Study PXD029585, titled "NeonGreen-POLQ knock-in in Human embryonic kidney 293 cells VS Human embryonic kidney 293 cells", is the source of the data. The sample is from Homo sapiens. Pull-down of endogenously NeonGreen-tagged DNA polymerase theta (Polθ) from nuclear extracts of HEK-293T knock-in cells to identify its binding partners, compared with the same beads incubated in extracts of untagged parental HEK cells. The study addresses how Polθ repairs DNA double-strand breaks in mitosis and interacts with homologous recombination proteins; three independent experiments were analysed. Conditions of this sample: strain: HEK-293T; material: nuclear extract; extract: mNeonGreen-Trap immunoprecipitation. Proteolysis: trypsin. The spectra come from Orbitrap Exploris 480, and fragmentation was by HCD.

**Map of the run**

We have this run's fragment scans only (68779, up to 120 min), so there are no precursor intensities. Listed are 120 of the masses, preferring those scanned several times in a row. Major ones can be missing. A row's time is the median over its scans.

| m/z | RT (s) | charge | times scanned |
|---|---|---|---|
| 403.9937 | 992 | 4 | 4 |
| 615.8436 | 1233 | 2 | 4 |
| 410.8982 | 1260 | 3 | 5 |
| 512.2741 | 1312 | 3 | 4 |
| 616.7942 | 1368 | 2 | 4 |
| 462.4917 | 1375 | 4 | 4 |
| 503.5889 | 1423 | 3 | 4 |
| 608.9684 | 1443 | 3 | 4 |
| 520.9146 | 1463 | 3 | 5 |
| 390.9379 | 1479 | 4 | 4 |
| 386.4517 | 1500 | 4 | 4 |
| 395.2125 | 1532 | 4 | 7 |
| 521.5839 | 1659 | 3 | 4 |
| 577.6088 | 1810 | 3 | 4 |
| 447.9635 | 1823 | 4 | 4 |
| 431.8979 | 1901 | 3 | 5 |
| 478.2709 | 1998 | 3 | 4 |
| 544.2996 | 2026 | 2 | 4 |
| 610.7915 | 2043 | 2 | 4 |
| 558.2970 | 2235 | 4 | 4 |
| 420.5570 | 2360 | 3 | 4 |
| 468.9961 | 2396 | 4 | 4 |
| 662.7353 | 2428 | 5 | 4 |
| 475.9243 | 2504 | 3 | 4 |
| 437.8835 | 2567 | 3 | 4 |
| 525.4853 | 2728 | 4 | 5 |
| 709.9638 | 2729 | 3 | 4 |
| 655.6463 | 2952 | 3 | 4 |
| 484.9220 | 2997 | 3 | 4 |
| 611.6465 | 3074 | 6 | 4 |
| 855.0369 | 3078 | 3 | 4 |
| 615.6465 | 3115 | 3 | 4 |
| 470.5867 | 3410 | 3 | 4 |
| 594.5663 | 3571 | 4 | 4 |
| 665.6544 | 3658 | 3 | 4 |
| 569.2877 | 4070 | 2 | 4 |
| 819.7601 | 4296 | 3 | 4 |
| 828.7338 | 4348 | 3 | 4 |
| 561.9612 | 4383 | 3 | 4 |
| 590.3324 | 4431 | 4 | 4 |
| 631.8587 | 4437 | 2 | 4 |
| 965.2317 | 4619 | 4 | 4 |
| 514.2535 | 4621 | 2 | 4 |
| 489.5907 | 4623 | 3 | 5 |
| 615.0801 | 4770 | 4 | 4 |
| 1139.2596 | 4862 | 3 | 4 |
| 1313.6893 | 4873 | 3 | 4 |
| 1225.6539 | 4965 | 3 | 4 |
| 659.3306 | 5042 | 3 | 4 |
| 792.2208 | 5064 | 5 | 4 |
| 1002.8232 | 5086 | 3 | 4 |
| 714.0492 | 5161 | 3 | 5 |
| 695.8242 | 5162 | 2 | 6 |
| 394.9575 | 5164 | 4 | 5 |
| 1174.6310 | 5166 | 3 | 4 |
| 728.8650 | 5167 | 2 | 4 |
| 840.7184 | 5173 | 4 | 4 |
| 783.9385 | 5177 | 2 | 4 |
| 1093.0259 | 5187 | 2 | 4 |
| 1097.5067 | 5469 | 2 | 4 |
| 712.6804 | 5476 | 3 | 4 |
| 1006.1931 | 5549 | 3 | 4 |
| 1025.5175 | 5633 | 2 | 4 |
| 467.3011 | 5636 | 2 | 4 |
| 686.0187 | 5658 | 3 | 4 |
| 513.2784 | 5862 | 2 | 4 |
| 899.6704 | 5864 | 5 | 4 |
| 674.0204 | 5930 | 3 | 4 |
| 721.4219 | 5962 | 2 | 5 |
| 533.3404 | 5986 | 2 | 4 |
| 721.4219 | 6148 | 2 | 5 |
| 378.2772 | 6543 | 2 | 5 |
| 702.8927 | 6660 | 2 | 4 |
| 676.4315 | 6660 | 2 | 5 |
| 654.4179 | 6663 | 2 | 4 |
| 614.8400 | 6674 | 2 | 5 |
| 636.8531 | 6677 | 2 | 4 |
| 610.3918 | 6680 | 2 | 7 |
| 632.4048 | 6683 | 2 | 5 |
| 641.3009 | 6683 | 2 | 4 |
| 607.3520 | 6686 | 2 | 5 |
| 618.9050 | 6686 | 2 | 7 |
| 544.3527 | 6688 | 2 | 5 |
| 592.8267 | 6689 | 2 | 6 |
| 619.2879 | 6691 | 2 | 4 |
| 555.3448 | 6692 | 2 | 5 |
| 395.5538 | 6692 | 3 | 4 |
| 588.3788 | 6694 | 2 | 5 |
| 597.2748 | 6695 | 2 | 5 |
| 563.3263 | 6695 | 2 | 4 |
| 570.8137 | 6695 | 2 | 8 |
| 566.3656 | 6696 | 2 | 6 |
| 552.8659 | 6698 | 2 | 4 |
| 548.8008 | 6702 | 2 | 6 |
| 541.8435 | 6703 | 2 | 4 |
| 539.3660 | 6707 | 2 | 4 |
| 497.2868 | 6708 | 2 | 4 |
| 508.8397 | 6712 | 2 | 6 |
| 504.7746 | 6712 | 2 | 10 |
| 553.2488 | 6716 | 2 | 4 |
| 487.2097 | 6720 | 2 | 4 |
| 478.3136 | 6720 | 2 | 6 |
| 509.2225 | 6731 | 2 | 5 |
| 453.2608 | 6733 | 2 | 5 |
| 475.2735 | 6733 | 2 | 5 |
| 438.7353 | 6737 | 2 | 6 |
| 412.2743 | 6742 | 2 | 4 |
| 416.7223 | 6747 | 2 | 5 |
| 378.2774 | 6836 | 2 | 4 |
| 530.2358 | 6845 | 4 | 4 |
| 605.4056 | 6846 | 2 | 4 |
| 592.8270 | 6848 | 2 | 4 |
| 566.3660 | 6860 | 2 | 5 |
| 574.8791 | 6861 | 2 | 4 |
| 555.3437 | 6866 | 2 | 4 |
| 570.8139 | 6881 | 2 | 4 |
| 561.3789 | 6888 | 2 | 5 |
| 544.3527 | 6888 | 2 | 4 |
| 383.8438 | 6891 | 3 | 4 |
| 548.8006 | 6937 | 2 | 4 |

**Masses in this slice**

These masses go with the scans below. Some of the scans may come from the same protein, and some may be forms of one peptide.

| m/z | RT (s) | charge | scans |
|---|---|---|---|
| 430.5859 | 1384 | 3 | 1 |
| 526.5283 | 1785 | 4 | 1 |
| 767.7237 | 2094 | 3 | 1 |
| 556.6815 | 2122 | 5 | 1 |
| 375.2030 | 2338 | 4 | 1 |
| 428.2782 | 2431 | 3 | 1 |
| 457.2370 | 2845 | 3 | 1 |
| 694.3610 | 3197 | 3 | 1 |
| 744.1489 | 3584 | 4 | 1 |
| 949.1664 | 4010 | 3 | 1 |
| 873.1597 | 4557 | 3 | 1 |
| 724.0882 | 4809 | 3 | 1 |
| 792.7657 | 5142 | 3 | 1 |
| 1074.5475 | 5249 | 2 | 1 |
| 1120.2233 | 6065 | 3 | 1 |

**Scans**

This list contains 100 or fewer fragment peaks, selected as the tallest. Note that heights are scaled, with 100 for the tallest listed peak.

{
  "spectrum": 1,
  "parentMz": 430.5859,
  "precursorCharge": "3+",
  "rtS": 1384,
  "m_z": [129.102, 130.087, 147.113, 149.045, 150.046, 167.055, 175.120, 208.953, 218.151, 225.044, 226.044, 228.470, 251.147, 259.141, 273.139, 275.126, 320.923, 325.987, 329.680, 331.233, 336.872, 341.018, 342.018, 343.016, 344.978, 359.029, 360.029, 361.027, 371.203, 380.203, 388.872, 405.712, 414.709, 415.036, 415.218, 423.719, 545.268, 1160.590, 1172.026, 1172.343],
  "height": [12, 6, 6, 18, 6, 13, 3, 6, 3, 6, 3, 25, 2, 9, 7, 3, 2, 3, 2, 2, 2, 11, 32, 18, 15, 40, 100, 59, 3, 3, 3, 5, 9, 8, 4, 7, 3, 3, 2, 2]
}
Suggested sequence: RGHGHLTSILAK
How sure: strong
From: Ubinuclein-1 (UBN1, Q9NPG3)
What each peak is: y1-H2O 129.102; b8-H2O²⁺ 414.709; b5²⁺ 273.139; b8²⁺ 423.719; y1 147.113; y1-NH3 130.087; y2 218.151; b7²⁺ 380.203; b5 545.268; b7-H2O²⁺ 371.203; b6²⁺ 329.680; y3 331.233

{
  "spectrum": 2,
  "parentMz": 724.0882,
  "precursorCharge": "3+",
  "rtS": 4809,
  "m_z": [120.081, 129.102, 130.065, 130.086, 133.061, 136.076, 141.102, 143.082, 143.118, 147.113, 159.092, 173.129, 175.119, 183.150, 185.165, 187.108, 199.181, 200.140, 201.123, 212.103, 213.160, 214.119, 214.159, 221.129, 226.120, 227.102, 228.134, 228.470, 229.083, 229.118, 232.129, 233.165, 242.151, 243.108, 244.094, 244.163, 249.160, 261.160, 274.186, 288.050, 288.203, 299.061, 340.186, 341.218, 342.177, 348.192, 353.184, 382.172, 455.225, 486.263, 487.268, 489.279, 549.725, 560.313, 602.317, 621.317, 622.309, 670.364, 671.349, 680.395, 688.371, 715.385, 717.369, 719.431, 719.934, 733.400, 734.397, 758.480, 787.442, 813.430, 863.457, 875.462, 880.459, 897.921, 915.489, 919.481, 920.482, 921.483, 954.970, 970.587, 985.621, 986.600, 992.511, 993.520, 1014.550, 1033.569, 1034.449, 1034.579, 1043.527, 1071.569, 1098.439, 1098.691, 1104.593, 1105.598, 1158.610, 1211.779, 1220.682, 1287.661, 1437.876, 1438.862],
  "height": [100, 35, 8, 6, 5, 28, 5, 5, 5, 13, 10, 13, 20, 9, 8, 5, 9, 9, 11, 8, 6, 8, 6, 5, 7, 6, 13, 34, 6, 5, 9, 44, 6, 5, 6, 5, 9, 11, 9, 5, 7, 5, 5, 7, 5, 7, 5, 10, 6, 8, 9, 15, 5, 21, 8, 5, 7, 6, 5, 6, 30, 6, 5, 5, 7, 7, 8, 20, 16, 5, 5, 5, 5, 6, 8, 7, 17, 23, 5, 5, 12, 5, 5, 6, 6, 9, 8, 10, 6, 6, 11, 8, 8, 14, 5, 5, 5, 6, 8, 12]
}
Suggested sequence: FLSLASNPELLNLPSSVIKK
How sure: strong
From: Serine/threonine-protein kinase Nek2 (NEK2, P51955)
What each peak is: immonium F 120.081; a2 233.165; y1-H2O 129.102; y7 758.480; y1 147.113; y9 985.621; b2 261.160; y13 1437.876; y10 1098.691; y13²⁺ iso1 719.934; b7 733.400; LLN internal 341.218; b3 348.192; y1-NH3 130.086; b7-H2O 715.385; y11 1211.779; y13²⁺ 719.431; PEL internal 340.186; b8-NH3 813.430

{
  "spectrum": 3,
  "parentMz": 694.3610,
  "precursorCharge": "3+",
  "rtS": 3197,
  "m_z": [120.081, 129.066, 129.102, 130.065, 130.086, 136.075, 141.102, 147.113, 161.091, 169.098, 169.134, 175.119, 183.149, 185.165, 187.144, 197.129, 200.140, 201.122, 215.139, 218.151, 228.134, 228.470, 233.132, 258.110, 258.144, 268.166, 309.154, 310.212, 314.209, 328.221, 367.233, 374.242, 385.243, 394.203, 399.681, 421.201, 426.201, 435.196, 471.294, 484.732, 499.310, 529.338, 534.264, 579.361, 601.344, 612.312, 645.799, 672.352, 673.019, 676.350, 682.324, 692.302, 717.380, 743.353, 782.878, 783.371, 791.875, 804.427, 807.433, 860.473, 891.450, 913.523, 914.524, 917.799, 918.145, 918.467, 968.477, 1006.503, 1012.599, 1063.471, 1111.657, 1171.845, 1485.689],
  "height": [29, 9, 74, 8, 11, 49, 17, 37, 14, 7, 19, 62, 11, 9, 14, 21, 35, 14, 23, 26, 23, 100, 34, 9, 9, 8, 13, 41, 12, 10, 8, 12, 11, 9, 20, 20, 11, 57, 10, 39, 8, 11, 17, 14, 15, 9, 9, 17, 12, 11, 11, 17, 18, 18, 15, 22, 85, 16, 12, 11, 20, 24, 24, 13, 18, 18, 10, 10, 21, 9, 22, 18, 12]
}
Suggested sequence: LTLVAPPGGPNGDSSGGTQGVAK with an M+1 precursor
How sure: strong
From: Ubinuclein-1 (UBN1, Q9NPG3)
What each peak is: y18²⁺ 791.875; y1-H2O 129.102; b3-H2O 310.212; y1 147.113; y2-H2O 200.140; y2 218.151; b2 215.139; GVA internal 228.134; y18-NH3²⁺ 783.371; b2-H2O 197.129; y10 891.450; y17²⁺ 743.353; y8 717.380; y9 804.427; y18-H2O²⁺ 782.878; y2-NH3 201.122; a2 187.144; PPGG internal 309.154; y17 1485.689; TLV internal 314.209; y4 374.242; y1-NH3 130.086; TLVA internal 385.243; b3 328.221; y9-NH3²⁺ 394.203; VAP internal 268.166

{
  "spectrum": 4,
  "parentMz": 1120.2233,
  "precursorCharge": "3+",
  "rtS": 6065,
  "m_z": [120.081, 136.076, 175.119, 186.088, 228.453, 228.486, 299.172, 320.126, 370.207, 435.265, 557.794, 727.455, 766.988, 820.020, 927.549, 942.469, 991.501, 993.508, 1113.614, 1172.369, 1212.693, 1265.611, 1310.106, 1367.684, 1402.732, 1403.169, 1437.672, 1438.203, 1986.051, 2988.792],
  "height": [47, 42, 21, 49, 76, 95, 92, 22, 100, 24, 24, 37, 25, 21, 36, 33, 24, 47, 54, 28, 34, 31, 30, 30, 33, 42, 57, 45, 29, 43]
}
Suggested sequence: NALAIAANCCQSITPDEFHFVADSLPLLTQR
How sure: strong
From: E3 ubiquitin-protein ligase TRIP12 (TRIP12, Q14669)
What each peak is: b4 370.207; b3 299.172; y10 1113.614; b2 186.088; immonium F 120.081; y25²⁺ 1403.169; y6 727.455; y8 927.549; y11 1212.693; y1 175.119

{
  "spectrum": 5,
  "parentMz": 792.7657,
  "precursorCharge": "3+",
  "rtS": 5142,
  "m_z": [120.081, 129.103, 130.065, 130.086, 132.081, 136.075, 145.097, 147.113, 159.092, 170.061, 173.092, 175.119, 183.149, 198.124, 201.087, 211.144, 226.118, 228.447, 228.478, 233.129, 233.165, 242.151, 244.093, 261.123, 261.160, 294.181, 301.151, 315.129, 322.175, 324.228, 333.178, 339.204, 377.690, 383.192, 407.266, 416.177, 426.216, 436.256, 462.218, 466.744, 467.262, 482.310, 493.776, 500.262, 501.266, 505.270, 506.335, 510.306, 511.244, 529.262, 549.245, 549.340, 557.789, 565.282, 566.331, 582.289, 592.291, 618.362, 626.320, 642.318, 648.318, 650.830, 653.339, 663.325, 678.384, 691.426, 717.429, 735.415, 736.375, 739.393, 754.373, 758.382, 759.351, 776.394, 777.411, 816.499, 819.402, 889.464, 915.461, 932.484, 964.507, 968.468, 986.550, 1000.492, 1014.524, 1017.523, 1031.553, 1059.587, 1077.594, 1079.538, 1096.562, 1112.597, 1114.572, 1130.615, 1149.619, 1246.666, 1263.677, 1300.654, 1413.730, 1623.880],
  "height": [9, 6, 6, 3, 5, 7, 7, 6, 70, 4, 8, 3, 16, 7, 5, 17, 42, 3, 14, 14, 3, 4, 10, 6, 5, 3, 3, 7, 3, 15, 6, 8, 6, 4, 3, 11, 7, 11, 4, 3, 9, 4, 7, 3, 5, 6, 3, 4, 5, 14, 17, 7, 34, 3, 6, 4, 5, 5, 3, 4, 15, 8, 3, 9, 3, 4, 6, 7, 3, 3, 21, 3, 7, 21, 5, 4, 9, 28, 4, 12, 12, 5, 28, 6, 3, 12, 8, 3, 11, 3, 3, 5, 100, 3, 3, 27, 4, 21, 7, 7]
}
Suggested sequence: AENPGGPPVLVVPYPILASGETAK
How sure: very strong
From: Zinc finger protein 362 (ZNF362, Q5T0B9)
What each peak is: y10 986.550; y12 1246.666; b10 932.484; y9-H2O²⁺ 436.256; y7 663.325; b9 819.402; a2 173.092; b11 1031.553; immonium Y 136.075; y10²⁺ 493.776; b3 315.129; y1 147.113; y1-H2O 129.103; y5 505.270; b2 201.087; b12-H2O 1112.597; y6 592.291; b10-NH3 915.461; y1-NH3 130.086; y11 1149.619; b12 1130.615; b11-NH3 1014.524

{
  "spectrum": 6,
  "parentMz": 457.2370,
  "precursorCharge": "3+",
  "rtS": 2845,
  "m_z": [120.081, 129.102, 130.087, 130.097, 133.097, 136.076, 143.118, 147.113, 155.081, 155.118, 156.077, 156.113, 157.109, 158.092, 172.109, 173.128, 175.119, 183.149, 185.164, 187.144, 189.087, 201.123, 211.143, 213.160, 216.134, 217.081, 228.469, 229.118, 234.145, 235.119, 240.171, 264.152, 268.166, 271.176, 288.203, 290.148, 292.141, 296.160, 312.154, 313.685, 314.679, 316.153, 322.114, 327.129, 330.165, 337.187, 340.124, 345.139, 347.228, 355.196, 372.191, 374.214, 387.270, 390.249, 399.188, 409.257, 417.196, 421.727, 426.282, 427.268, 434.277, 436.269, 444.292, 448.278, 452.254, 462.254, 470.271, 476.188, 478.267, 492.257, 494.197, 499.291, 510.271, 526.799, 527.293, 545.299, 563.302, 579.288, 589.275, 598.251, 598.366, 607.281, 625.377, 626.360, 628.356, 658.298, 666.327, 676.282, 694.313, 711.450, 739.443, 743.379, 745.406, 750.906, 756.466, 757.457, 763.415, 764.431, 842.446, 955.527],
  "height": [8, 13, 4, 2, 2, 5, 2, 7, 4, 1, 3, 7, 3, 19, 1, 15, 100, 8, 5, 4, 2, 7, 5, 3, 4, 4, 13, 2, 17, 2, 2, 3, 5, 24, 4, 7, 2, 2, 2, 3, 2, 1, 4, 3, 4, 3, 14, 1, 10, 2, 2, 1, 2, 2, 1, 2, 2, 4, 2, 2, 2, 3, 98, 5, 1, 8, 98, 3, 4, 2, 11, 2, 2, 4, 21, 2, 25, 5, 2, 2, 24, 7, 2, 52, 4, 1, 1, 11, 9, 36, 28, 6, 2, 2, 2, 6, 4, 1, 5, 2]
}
Suggested sequence: SDHPGISITDLSK
How sure: very strong
From: FACT complex subunit SSRP1 (SSRP1, Q08945)
What each peak is: y5 563.302; y2 234.145; b3 340.124; y1-H2O 129.102; b5 494.197; y3 347.228; b7 694.313; y4 462.254; y1 147.113; b6 607.281; a6 579.288; y1-NH3 130.087; b3-H2O 322.114; y2-H2O 216.134; y7 763.415; b5-H2O 476.188; y7-H2O 745.406; b6-H2O 589.275
Likely also present: ETNLDSLPLVDTHSKR, 4+, precursor 456.99. Ions: y1 175.119; b3 345.139; y6 743.379; y7 842.446; y8 955.527

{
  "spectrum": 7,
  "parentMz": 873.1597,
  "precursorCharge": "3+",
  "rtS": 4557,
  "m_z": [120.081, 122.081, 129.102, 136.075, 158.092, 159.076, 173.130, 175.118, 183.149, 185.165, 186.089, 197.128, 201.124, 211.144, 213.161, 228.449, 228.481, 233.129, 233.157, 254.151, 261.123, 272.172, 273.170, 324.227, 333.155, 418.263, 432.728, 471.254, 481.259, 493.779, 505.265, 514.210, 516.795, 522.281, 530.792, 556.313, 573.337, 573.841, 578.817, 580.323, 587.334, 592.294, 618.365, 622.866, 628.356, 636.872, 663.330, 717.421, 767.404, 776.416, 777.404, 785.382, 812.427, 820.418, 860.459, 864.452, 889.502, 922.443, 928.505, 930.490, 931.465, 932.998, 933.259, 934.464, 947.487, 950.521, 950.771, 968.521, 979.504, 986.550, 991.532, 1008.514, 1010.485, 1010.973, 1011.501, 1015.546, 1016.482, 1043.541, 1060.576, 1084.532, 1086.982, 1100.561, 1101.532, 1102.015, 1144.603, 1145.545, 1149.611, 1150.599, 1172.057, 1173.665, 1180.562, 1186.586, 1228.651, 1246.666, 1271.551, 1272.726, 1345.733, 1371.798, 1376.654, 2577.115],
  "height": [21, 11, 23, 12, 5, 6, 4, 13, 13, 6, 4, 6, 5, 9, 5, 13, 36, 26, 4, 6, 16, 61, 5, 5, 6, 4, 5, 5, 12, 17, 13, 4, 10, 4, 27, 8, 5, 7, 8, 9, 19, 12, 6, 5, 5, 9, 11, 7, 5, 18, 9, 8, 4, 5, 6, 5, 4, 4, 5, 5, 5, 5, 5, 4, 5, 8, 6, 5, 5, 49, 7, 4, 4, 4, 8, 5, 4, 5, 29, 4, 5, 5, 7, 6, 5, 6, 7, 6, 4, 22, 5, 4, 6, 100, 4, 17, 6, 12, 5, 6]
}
Relative to scan 5, this peptide measures about 241.18 Da heavier. The peaks in common include that scan's y5, y6, y7, y10, y10²⁺, y11 and y12. Shifted by that mass: that scan's b3 to 556.313 (b5 here), b9 to 1060.576 (b11 here), b10 to 1173.665 (b12 here), b11 to 1272.726 (b13 here), b12 to 1371.798 (b14 here).
Suggested sequence: IKAENPGGPPVLVVPYPILASGETAK
How sure: very strong
From: Zinc finger protein 362 (ZNF362, Q5T0B9)
What each peak is: y12 1246.666; y10 986.550; b11 1060.576; b11²⁺ 530.792; PY-CO internal 233.129; y1-H2O 129.102; b12 1173.665; b12²⁺ 587.334; y8 776.416; b13 1272.726; y10²⁺ 493.779; PY internal 261.123; PI-CO internal 183.149; y5 505.265; immonium Y 136.075; b14 1371.798; y6 592.294; b10²⁺ 481.259; y7 663.330; PI internal 211.144; b13²⁺ 636.872; b12-NH3²⁺ 578.817; b5 556.313; y11 1149.611; y12-H2O 1228.651; AS internal 159.076; y13 1345.733; PV internal 197.128; VL-CO internal 185.165; b13-NH3²⁺ 628.356; b8 767.404; y2-NH3 201.124; b11-NH3 1043.541; PIL internal 324.227; b9 864.452; y23-NH3²⁺ 1144.603; VL internal 213.161; b9²⁺ 432.728; b11-NH3²⁺ 522.281; y9 889.502

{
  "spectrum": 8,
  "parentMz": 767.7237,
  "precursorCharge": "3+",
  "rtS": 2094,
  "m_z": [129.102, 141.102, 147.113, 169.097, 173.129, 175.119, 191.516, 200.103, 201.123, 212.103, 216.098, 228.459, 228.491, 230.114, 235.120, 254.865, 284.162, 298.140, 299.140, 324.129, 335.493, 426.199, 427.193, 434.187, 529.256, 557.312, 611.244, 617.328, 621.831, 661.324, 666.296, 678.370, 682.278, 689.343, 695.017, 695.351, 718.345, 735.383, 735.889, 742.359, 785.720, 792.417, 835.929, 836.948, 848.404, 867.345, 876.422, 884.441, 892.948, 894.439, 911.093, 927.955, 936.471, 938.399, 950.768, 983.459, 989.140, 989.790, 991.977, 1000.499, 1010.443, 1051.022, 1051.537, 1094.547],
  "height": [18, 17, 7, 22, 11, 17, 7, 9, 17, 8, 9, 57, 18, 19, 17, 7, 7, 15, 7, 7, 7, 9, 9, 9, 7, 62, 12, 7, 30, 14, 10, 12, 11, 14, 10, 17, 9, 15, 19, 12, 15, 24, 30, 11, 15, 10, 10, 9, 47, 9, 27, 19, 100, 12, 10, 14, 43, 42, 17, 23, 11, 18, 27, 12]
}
Suggested sequence: LSTQSNSNNIEPARTAGGSGLAR
How sure: very strong
From: E3 ubiquitin-protein ligase TRIP12 (TRIP12, Q14669)
What each peak is: y19²⁺ 936.471; y12²⁺ 557.312; y18²⁺ 892.948; y13²⁺ 621.831; y17²⁺ 835.929; y16²⁺ 792.417; y20²⁺ 1000.499; PA internal 169.097; TQ internal 230.114; y15²⁺ iso1 735.889; y19-NH3²⁺ 927.955; y21²⁺ 1051.022; y1 175.119; b2 201.123; y20-NH3²⁺ 991.977; PA-CO internal 141.102; y15²⁺ 735.383; EPA internal 298.140; y22²⁺ 1094.547; y14²⁺ 678.370; a2 173.129; y18-NH3²⁺ 884.441; QS internal 216.098; b7 718.345; TQ-H2O internal 212.103; y7 617.328; b3-H2O 284.162

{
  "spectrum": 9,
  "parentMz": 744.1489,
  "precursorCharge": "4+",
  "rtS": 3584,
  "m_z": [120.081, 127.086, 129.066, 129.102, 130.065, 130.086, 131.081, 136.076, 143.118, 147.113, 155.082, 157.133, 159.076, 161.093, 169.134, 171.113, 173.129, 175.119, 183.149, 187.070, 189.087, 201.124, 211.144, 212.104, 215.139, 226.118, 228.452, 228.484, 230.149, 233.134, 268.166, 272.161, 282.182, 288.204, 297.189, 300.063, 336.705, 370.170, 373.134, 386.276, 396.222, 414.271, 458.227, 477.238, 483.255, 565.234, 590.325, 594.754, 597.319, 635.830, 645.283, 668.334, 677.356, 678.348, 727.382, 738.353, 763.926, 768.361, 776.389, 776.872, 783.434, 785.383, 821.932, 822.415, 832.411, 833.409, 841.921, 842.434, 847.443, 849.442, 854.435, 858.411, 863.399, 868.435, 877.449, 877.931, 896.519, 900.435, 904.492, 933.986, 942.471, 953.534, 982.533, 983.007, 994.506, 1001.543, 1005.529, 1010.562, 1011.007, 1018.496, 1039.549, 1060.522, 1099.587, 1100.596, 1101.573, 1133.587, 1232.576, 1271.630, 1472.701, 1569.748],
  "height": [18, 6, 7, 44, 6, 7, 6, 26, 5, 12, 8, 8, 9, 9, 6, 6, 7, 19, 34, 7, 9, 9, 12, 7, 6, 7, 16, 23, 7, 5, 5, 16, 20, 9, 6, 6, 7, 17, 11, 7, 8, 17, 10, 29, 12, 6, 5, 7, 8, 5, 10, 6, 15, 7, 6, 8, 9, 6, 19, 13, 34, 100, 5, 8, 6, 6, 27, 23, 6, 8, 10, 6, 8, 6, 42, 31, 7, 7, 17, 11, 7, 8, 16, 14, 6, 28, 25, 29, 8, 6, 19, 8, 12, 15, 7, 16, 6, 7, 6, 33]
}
Suggested sequence: KVSVPSGQIGGPIALPSDHQTGGLSIGASSR
How sure: very strong
From: Ubinuclein-1 (UBN1, Q9NPG3)
What each peak is: y16²⁺ 785.383; y18²⁺ 877.449; b8 783.434; y16 1569.748; b11 1010.562; y5 477.238; y17²⁺ 841.921; y11 1005.529; PIA internal 282.182; y16-H2O²⁺ 776.389; y22²⁺ 1039.549; y1 175.119; PSGQ internal 370.170; b4 414.271; y10 904.492; y12 1133.587; y7 677.356; y16-NH3²⁺ 776.872; PSGQI internal 483.255; b2-NH3 211.144; y19²⁺ 933.986; TG internal 159.076; LS internal 201.124; GP internal 155.082; b10 953.534; y21²⁺ 1011.007; b9 896.519; y27-H2O²⁺ 1271.630; GGP internal 212.104; LS-CO internal 173.129; GA internal 129.066; a4 386.276; GP-CO internal 127.086; IG internal 171.113; TG-CO internal 131.081; y15 1472.701; b3-H2O 297.189; y17-NH3²⁺ 833.409; y18-H2O²⁺ 868.435; PSDHQ internal 565.234; GPI internal 268.166; y13²⁺ 635.830; IG-CO internal 143.118; y6 590.325

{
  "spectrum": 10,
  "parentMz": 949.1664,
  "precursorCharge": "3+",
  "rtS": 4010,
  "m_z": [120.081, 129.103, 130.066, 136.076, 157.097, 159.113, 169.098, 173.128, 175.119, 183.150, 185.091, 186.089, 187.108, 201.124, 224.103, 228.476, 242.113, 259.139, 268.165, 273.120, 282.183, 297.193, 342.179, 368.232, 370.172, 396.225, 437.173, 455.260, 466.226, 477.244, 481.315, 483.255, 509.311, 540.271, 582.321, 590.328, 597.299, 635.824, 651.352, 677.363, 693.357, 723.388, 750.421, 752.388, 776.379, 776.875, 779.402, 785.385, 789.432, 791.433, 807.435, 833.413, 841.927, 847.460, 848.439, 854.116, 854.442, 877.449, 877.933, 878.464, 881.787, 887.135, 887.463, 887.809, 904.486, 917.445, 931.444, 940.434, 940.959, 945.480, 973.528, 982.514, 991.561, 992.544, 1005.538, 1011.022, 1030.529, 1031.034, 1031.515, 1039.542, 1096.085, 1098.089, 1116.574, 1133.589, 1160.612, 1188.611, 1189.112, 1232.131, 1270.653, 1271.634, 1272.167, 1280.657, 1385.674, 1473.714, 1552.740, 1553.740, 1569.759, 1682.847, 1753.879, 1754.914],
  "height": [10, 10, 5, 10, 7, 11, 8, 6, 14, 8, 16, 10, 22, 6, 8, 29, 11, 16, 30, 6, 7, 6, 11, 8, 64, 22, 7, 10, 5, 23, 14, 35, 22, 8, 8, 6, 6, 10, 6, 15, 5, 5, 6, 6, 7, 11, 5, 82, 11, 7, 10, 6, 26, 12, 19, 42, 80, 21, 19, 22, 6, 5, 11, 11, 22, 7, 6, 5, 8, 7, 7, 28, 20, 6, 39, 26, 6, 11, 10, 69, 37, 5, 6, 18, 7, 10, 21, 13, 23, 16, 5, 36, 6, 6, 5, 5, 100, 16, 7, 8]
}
Against scan 9, this peptide measures about 128.09 Da lighter. The peaks in common include that scan's y12, y13²⁺, y16, y16²⁺, y17²⁺, y18²⁺, y21²⁺ and y22²⁺.
Suggested sequence: VSVPSGQIGGPIALPSDHQTGGLSIGASSR
How sure: very strong
From: Ubinuclein-1 (UBN1, Q9NPG3)
What each peak is: y16 1569.759; y16²⁺ 785.385; y22²⁺ 1039.542; PSGQ internal 370.172; y11 1005.538; y23²⁺ 1096.085; y27²⁺ 1280.657; PSGQI internal 483.255; b3-H2O 268.165; y20²⁺ 982.514; y17²⁺ 841.927; y21²⁺ 1011.022; y5 477.244; y13 1270.653; y10 904.486; b2 187.108; y18²⁺ 877.449; y25²⁺ iso1 1189.112; b18-NH3²⁺ 848.439; y12 1133.589; PS internal 185.091; y17 1682.847; y7 677.363; y1 175.119; y26²⁺ 1232.131; y9 847.460; a2 159.113; PSG internal 242.113; y10-NH3 887.463; y16-NH3²⁺ 776.875; y22-NH3²⁺ 1031.034; GQ internal 186.089; y13²⁺ 635.824; y25²⁺ 1188.611; b9-H2O 807.435; PSG-H2O internal 224.103; b2-H2O 169.098; y18 1753.879; y16-H2O²⁺ 776.379; PS-CO internal 157.097; PIA internal 282.183; y14 1385.674; y17-NH3²⁺ 833.413; SGQ internal 273.120; b8-H2O 750.421; y6 590.328; LS-CO internal 173.128; y22-H2O²⁺ 1030.529; LS internal 201.124; y12-NH3 1116.574; y28³⁺ 887.135; y16-NH3 iso1 1553.740; y16-NH3 1552.740

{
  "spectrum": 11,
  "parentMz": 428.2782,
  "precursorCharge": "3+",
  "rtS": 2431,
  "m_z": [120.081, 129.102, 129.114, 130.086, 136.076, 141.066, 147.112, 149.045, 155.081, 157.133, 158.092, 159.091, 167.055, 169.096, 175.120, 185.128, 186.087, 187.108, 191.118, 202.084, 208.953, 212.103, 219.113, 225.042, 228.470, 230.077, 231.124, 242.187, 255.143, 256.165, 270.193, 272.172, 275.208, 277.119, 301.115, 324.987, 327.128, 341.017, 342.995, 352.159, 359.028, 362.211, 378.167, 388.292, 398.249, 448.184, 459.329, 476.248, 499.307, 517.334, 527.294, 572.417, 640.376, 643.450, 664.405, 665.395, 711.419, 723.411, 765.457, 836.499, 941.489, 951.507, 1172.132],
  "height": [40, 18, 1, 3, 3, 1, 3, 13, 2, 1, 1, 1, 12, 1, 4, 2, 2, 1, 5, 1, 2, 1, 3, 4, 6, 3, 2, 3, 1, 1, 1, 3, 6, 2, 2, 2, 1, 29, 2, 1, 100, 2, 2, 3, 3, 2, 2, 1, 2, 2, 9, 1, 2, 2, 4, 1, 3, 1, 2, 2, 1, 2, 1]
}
Suggested sequence: RLQELALALKK
How sure: strong
From: Transmembrane protein 120A (TMEM120A, Q9BXJ8)
What each peak is: y1-H2O 129.102; b4 527.294; y2 275.208; b3-NH3²⁺ 191.118; y3 388.292; b3 398.249; y1 147.112; b6 711.419; y1-NH3 130.086; y4 459.329; y6 643.450; b5 640.376; b2 270.193; y5 572.417; b4-H2O²⁺ 255.143; a1 129.114

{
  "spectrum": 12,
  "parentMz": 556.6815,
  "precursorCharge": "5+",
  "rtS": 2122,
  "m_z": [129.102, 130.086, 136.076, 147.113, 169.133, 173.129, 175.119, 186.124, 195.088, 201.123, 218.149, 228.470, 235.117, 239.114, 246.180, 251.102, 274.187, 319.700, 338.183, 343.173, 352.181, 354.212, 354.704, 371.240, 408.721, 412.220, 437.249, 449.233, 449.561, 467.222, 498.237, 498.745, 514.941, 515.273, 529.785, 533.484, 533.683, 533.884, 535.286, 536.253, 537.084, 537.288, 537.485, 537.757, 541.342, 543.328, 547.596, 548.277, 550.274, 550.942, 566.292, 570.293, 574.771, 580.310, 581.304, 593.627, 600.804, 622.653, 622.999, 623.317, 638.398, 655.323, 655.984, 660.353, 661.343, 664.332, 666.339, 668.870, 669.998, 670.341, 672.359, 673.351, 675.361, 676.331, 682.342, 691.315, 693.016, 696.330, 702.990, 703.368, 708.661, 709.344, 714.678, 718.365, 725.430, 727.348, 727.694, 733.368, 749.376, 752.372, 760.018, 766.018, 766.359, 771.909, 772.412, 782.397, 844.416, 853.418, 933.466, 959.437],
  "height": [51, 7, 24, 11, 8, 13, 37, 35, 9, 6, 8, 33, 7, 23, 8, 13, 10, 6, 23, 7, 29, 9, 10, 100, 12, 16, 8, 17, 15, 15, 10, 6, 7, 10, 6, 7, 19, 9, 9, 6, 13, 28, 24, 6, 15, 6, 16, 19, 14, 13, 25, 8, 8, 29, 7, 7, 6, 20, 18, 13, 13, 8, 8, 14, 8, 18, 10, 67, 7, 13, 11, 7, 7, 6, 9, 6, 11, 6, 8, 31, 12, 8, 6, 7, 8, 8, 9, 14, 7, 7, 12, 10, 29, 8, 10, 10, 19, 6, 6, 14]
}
Suggested sequence: HTVVEHLVSHHS(ph)PQRTESPGIPVR
How sure: strong
From: Zinc finger protein 362 (ZNF362, Q5T0B9)
What each peak is: y3 371.240; y12²⁺ 668.870; y1 175.119; y3²⁺ 186.124; b6²⁺ 352.181; p-H3PO4⁵⁺ iso1 537.288; b5 566.292; p-H3PO4⁵⁺ iso2 537.485; b2 239.114; b3 338.183; b5-H2O 548.277; y14³⁺ 547.596; y5 541.342; y12-NH3²⁺ 660.353; p-H3PO4⁵⁺ 537.084; y6 638.398; TV-CO internal 173.129; b7²⁺ 408.721; y18³⁺ 693.016; y2 274.187; y14-H3PO4²⁺ iso1 772.412; b20³⁺ 766.018; y7-NH3²⁺ 354.704; y3-NH3 354.212; y14-H3PO4²⁺ 771.909; b4 437.249; y17³⁺ 655.323; y7 725.430; b10²⁺ 570.293; b12-H3PO4²⁺ 673.351; b6-H2O²⁺ 343.173; y13²⁺ 752.372; TV internal 201.123; y6²⁺ 319.700; b18³⁺ 714.678

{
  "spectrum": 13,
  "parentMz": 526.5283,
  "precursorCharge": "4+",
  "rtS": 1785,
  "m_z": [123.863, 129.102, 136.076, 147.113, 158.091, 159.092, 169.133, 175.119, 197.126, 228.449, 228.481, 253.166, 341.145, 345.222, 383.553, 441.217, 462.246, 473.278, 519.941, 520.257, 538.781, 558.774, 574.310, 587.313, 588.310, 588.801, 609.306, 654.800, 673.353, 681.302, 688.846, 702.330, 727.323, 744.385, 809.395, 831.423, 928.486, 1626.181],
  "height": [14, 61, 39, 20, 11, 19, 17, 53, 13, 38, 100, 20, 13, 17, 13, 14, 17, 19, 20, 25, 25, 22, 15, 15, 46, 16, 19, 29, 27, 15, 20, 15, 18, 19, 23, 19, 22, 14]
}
Suggested sequence: REEEHKPVAVPSAEAQGLR
How sure: very strong
From: Ubinuclein-1 (UBN1, Q9NPG3)
What each peak is: y1 175.119; b10²⁺ 588.310; y6 673.353; b9²⁺ 538.781; b6 809.395; y9 928.486; y4 473.278; y7 744.385; y8 831.423; y3 345.222; b5 681.302; b5²⁺ 341.145; y1-NH3 158.091

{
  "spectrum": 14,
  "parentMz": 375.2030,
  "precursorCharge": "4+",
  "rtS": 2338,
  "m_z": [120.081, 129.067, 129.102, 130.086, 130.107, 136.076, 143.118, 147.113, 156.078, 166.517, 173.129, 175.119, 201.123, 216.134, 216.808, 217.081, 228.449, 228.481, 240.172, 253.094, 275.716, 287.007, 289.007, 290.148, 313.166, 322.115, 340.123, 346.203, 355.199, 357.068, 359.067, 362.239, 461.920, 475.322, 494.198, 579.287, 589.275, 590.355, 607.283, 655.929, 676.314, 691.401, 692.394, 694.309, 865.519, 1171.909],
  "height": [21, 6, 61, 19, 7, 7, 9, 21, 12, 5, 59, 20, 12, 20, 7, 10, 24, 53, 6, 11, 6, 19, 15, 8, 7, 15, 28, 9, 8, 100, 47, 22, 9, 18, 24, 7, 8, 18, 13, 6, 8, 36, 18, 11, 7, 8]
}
Against scan 6, this peptide measures about 128.09 Da heavier. Shared peaks include that scan's b3, b5, b6, b7 and y1. Shifted by that mass: scan 6's y2 to 362.239 (y3 here), y3 to 475.322 (y4 here), y4 to 590.355 (y5 here), y5 to 691.401 (y6 here).
Suggested sequence: SDHPGISITDLSKK
How sure: very strong
From: FACT complex subunit SSRP1 (SSRP1, Q08945)
What each peak is: y1-H2O 129.102; y6 691.401; b3 340.123; b5 494.198; y3 362.239; y1 147.113; y1-NH3 130.086; y4 475.322; y5 590.355; b3-H2O 322.115; b6 607.283; b7 694.309; y6²⁺ 346.203; PGIS internal 355.199; b6-H2O 589.275; b7-H2O 676.314; a6 579.287; y1-H2O iso1 130.107

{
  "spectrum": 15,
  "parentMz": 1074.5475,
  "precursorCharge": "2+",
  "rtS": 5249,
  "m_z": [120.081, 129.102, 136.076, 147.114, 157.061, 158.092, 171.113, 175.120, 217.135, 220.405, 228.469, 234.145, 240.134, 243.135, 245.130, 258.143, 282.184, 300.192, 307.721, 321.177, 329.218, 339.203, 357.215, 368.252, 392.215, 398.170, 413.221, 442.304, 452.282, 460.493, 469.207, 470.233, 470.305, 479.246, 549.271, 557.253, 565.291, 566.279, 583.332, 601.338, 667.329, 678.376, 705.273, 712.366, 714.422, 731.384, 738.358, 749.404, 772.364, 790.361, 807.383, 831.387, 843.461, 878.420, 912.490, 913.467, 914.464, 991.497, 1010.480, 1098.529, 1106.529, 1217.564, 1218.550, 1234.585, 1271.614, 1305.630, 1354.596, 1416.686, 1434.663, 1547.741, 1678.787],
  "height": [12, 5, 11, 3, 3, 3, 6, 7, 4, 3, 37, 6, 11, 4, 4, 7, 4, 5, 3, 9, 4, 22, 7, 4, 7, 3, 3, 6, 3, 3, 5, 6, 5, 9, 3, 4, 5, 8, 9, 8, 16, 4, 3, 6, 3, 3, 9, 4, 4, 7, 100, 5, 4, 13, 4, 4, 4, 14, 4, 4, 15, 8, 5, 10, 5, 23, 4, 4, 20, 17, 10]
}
Suggested sequence: KEVLMKTLWGDYYINM(ox)K
How sure: strong
From: Elongation factor-like GTPase 1 (EFL1, Q7Z2Z2)
What each peak is: b3-H2O 339.203; y12 1547.741; b2-H2O 240.134; immonium Y 136.076; y13 1678.787; b5-H2O 583.332; b5 601.338; b3 357.215; b2 258.143; a4 442.304; b4 470.305; y1-H2O 129.102; y13-NH3²⁺ 831.387; a3 329.218; y16²⁺ 1010.480; y1 147.114; b4-H2O 452.282

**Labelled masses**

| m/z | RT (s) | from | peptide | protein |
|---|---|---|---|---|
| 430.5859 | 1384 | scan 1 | RGHGHLTSILAK | UBN1 |
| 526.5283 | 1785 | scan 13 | REEEHKPVAVPSAEAQGLR | UBN1 |
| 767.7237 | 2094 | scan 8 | LSTQSNSNNIEPARTAGGSGLAR | TRIP12 |
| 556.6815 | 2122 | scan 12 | HTVVEHLVSHHS(ph)PQRTESPGIPVR | ZNF362 |
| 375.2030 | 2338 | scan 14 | SDHPGISITDLSKK | SSRP1 |
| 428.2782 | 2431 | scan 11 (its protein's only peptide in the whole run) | RLQELALALKK | TMEM120A (rests on one peptide) |
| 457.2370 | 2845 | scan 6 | SDHPGISITDLSK | SSRP1 |
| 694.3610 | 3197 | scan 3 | LTLVAPPGGPNGDSSGGTQGVAK with an M+1 precursor | UBN1 |
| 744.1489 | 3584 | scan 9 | KVSVPSGQIGGPIALPSDHQTGGLSIGASSR | UBN1 |
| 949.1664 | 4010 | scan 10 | VSVPSGQIGGPIALPSDHQTGGLSIGASSR | UBN1 |
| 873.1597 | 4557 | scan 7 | IKAENPGGPPVLVVPYPILASGETAK | ZNF362 |
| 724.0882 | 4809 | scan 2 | FLSLASNPELLNLPSSVIKK | NEK2 |
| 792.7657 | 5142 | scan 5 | AENPGGPPVLVVPYPILASGETAK | ZNF362 |
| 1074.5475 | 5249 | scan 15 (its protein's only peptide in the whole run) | KEVLMKTLWGDYYINM(ox)K | EFL1 (rests on one peptide) |
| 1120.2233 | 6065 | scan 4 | NALAIAANCCQSITPDEFHFVADSLPLLTQR | TRIP12 |

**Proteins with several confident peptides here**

- Scans 1, 3, 9, 10 and 13: 5 peptides of Ubinuclein-1 (UBN1, Q9NPG3). These scans cover residues 262-280, 577-588, 609-639 and 964-986 of its 1134 residues.
- Scans 4 and 8: 2 peptides of E3 ubiquitin-protein ligase TRIP12 (TRIP12, Q14669). These scans cover residues 580-610 and 1053-1075 of its 1992 residues.
- Scans 5, 7 and 12: 3 peptides of Zinc finger protein 362 (ZNF362, Q5T0B9). These scans cover residues 197-222 and 393-416 of its 420 residues.
- Scans 6 and 14: 2 peptides of FACT complex subunit SSRP1 (SSRP1, Q08945). These scans cover residues 567-580 of its 709 residues.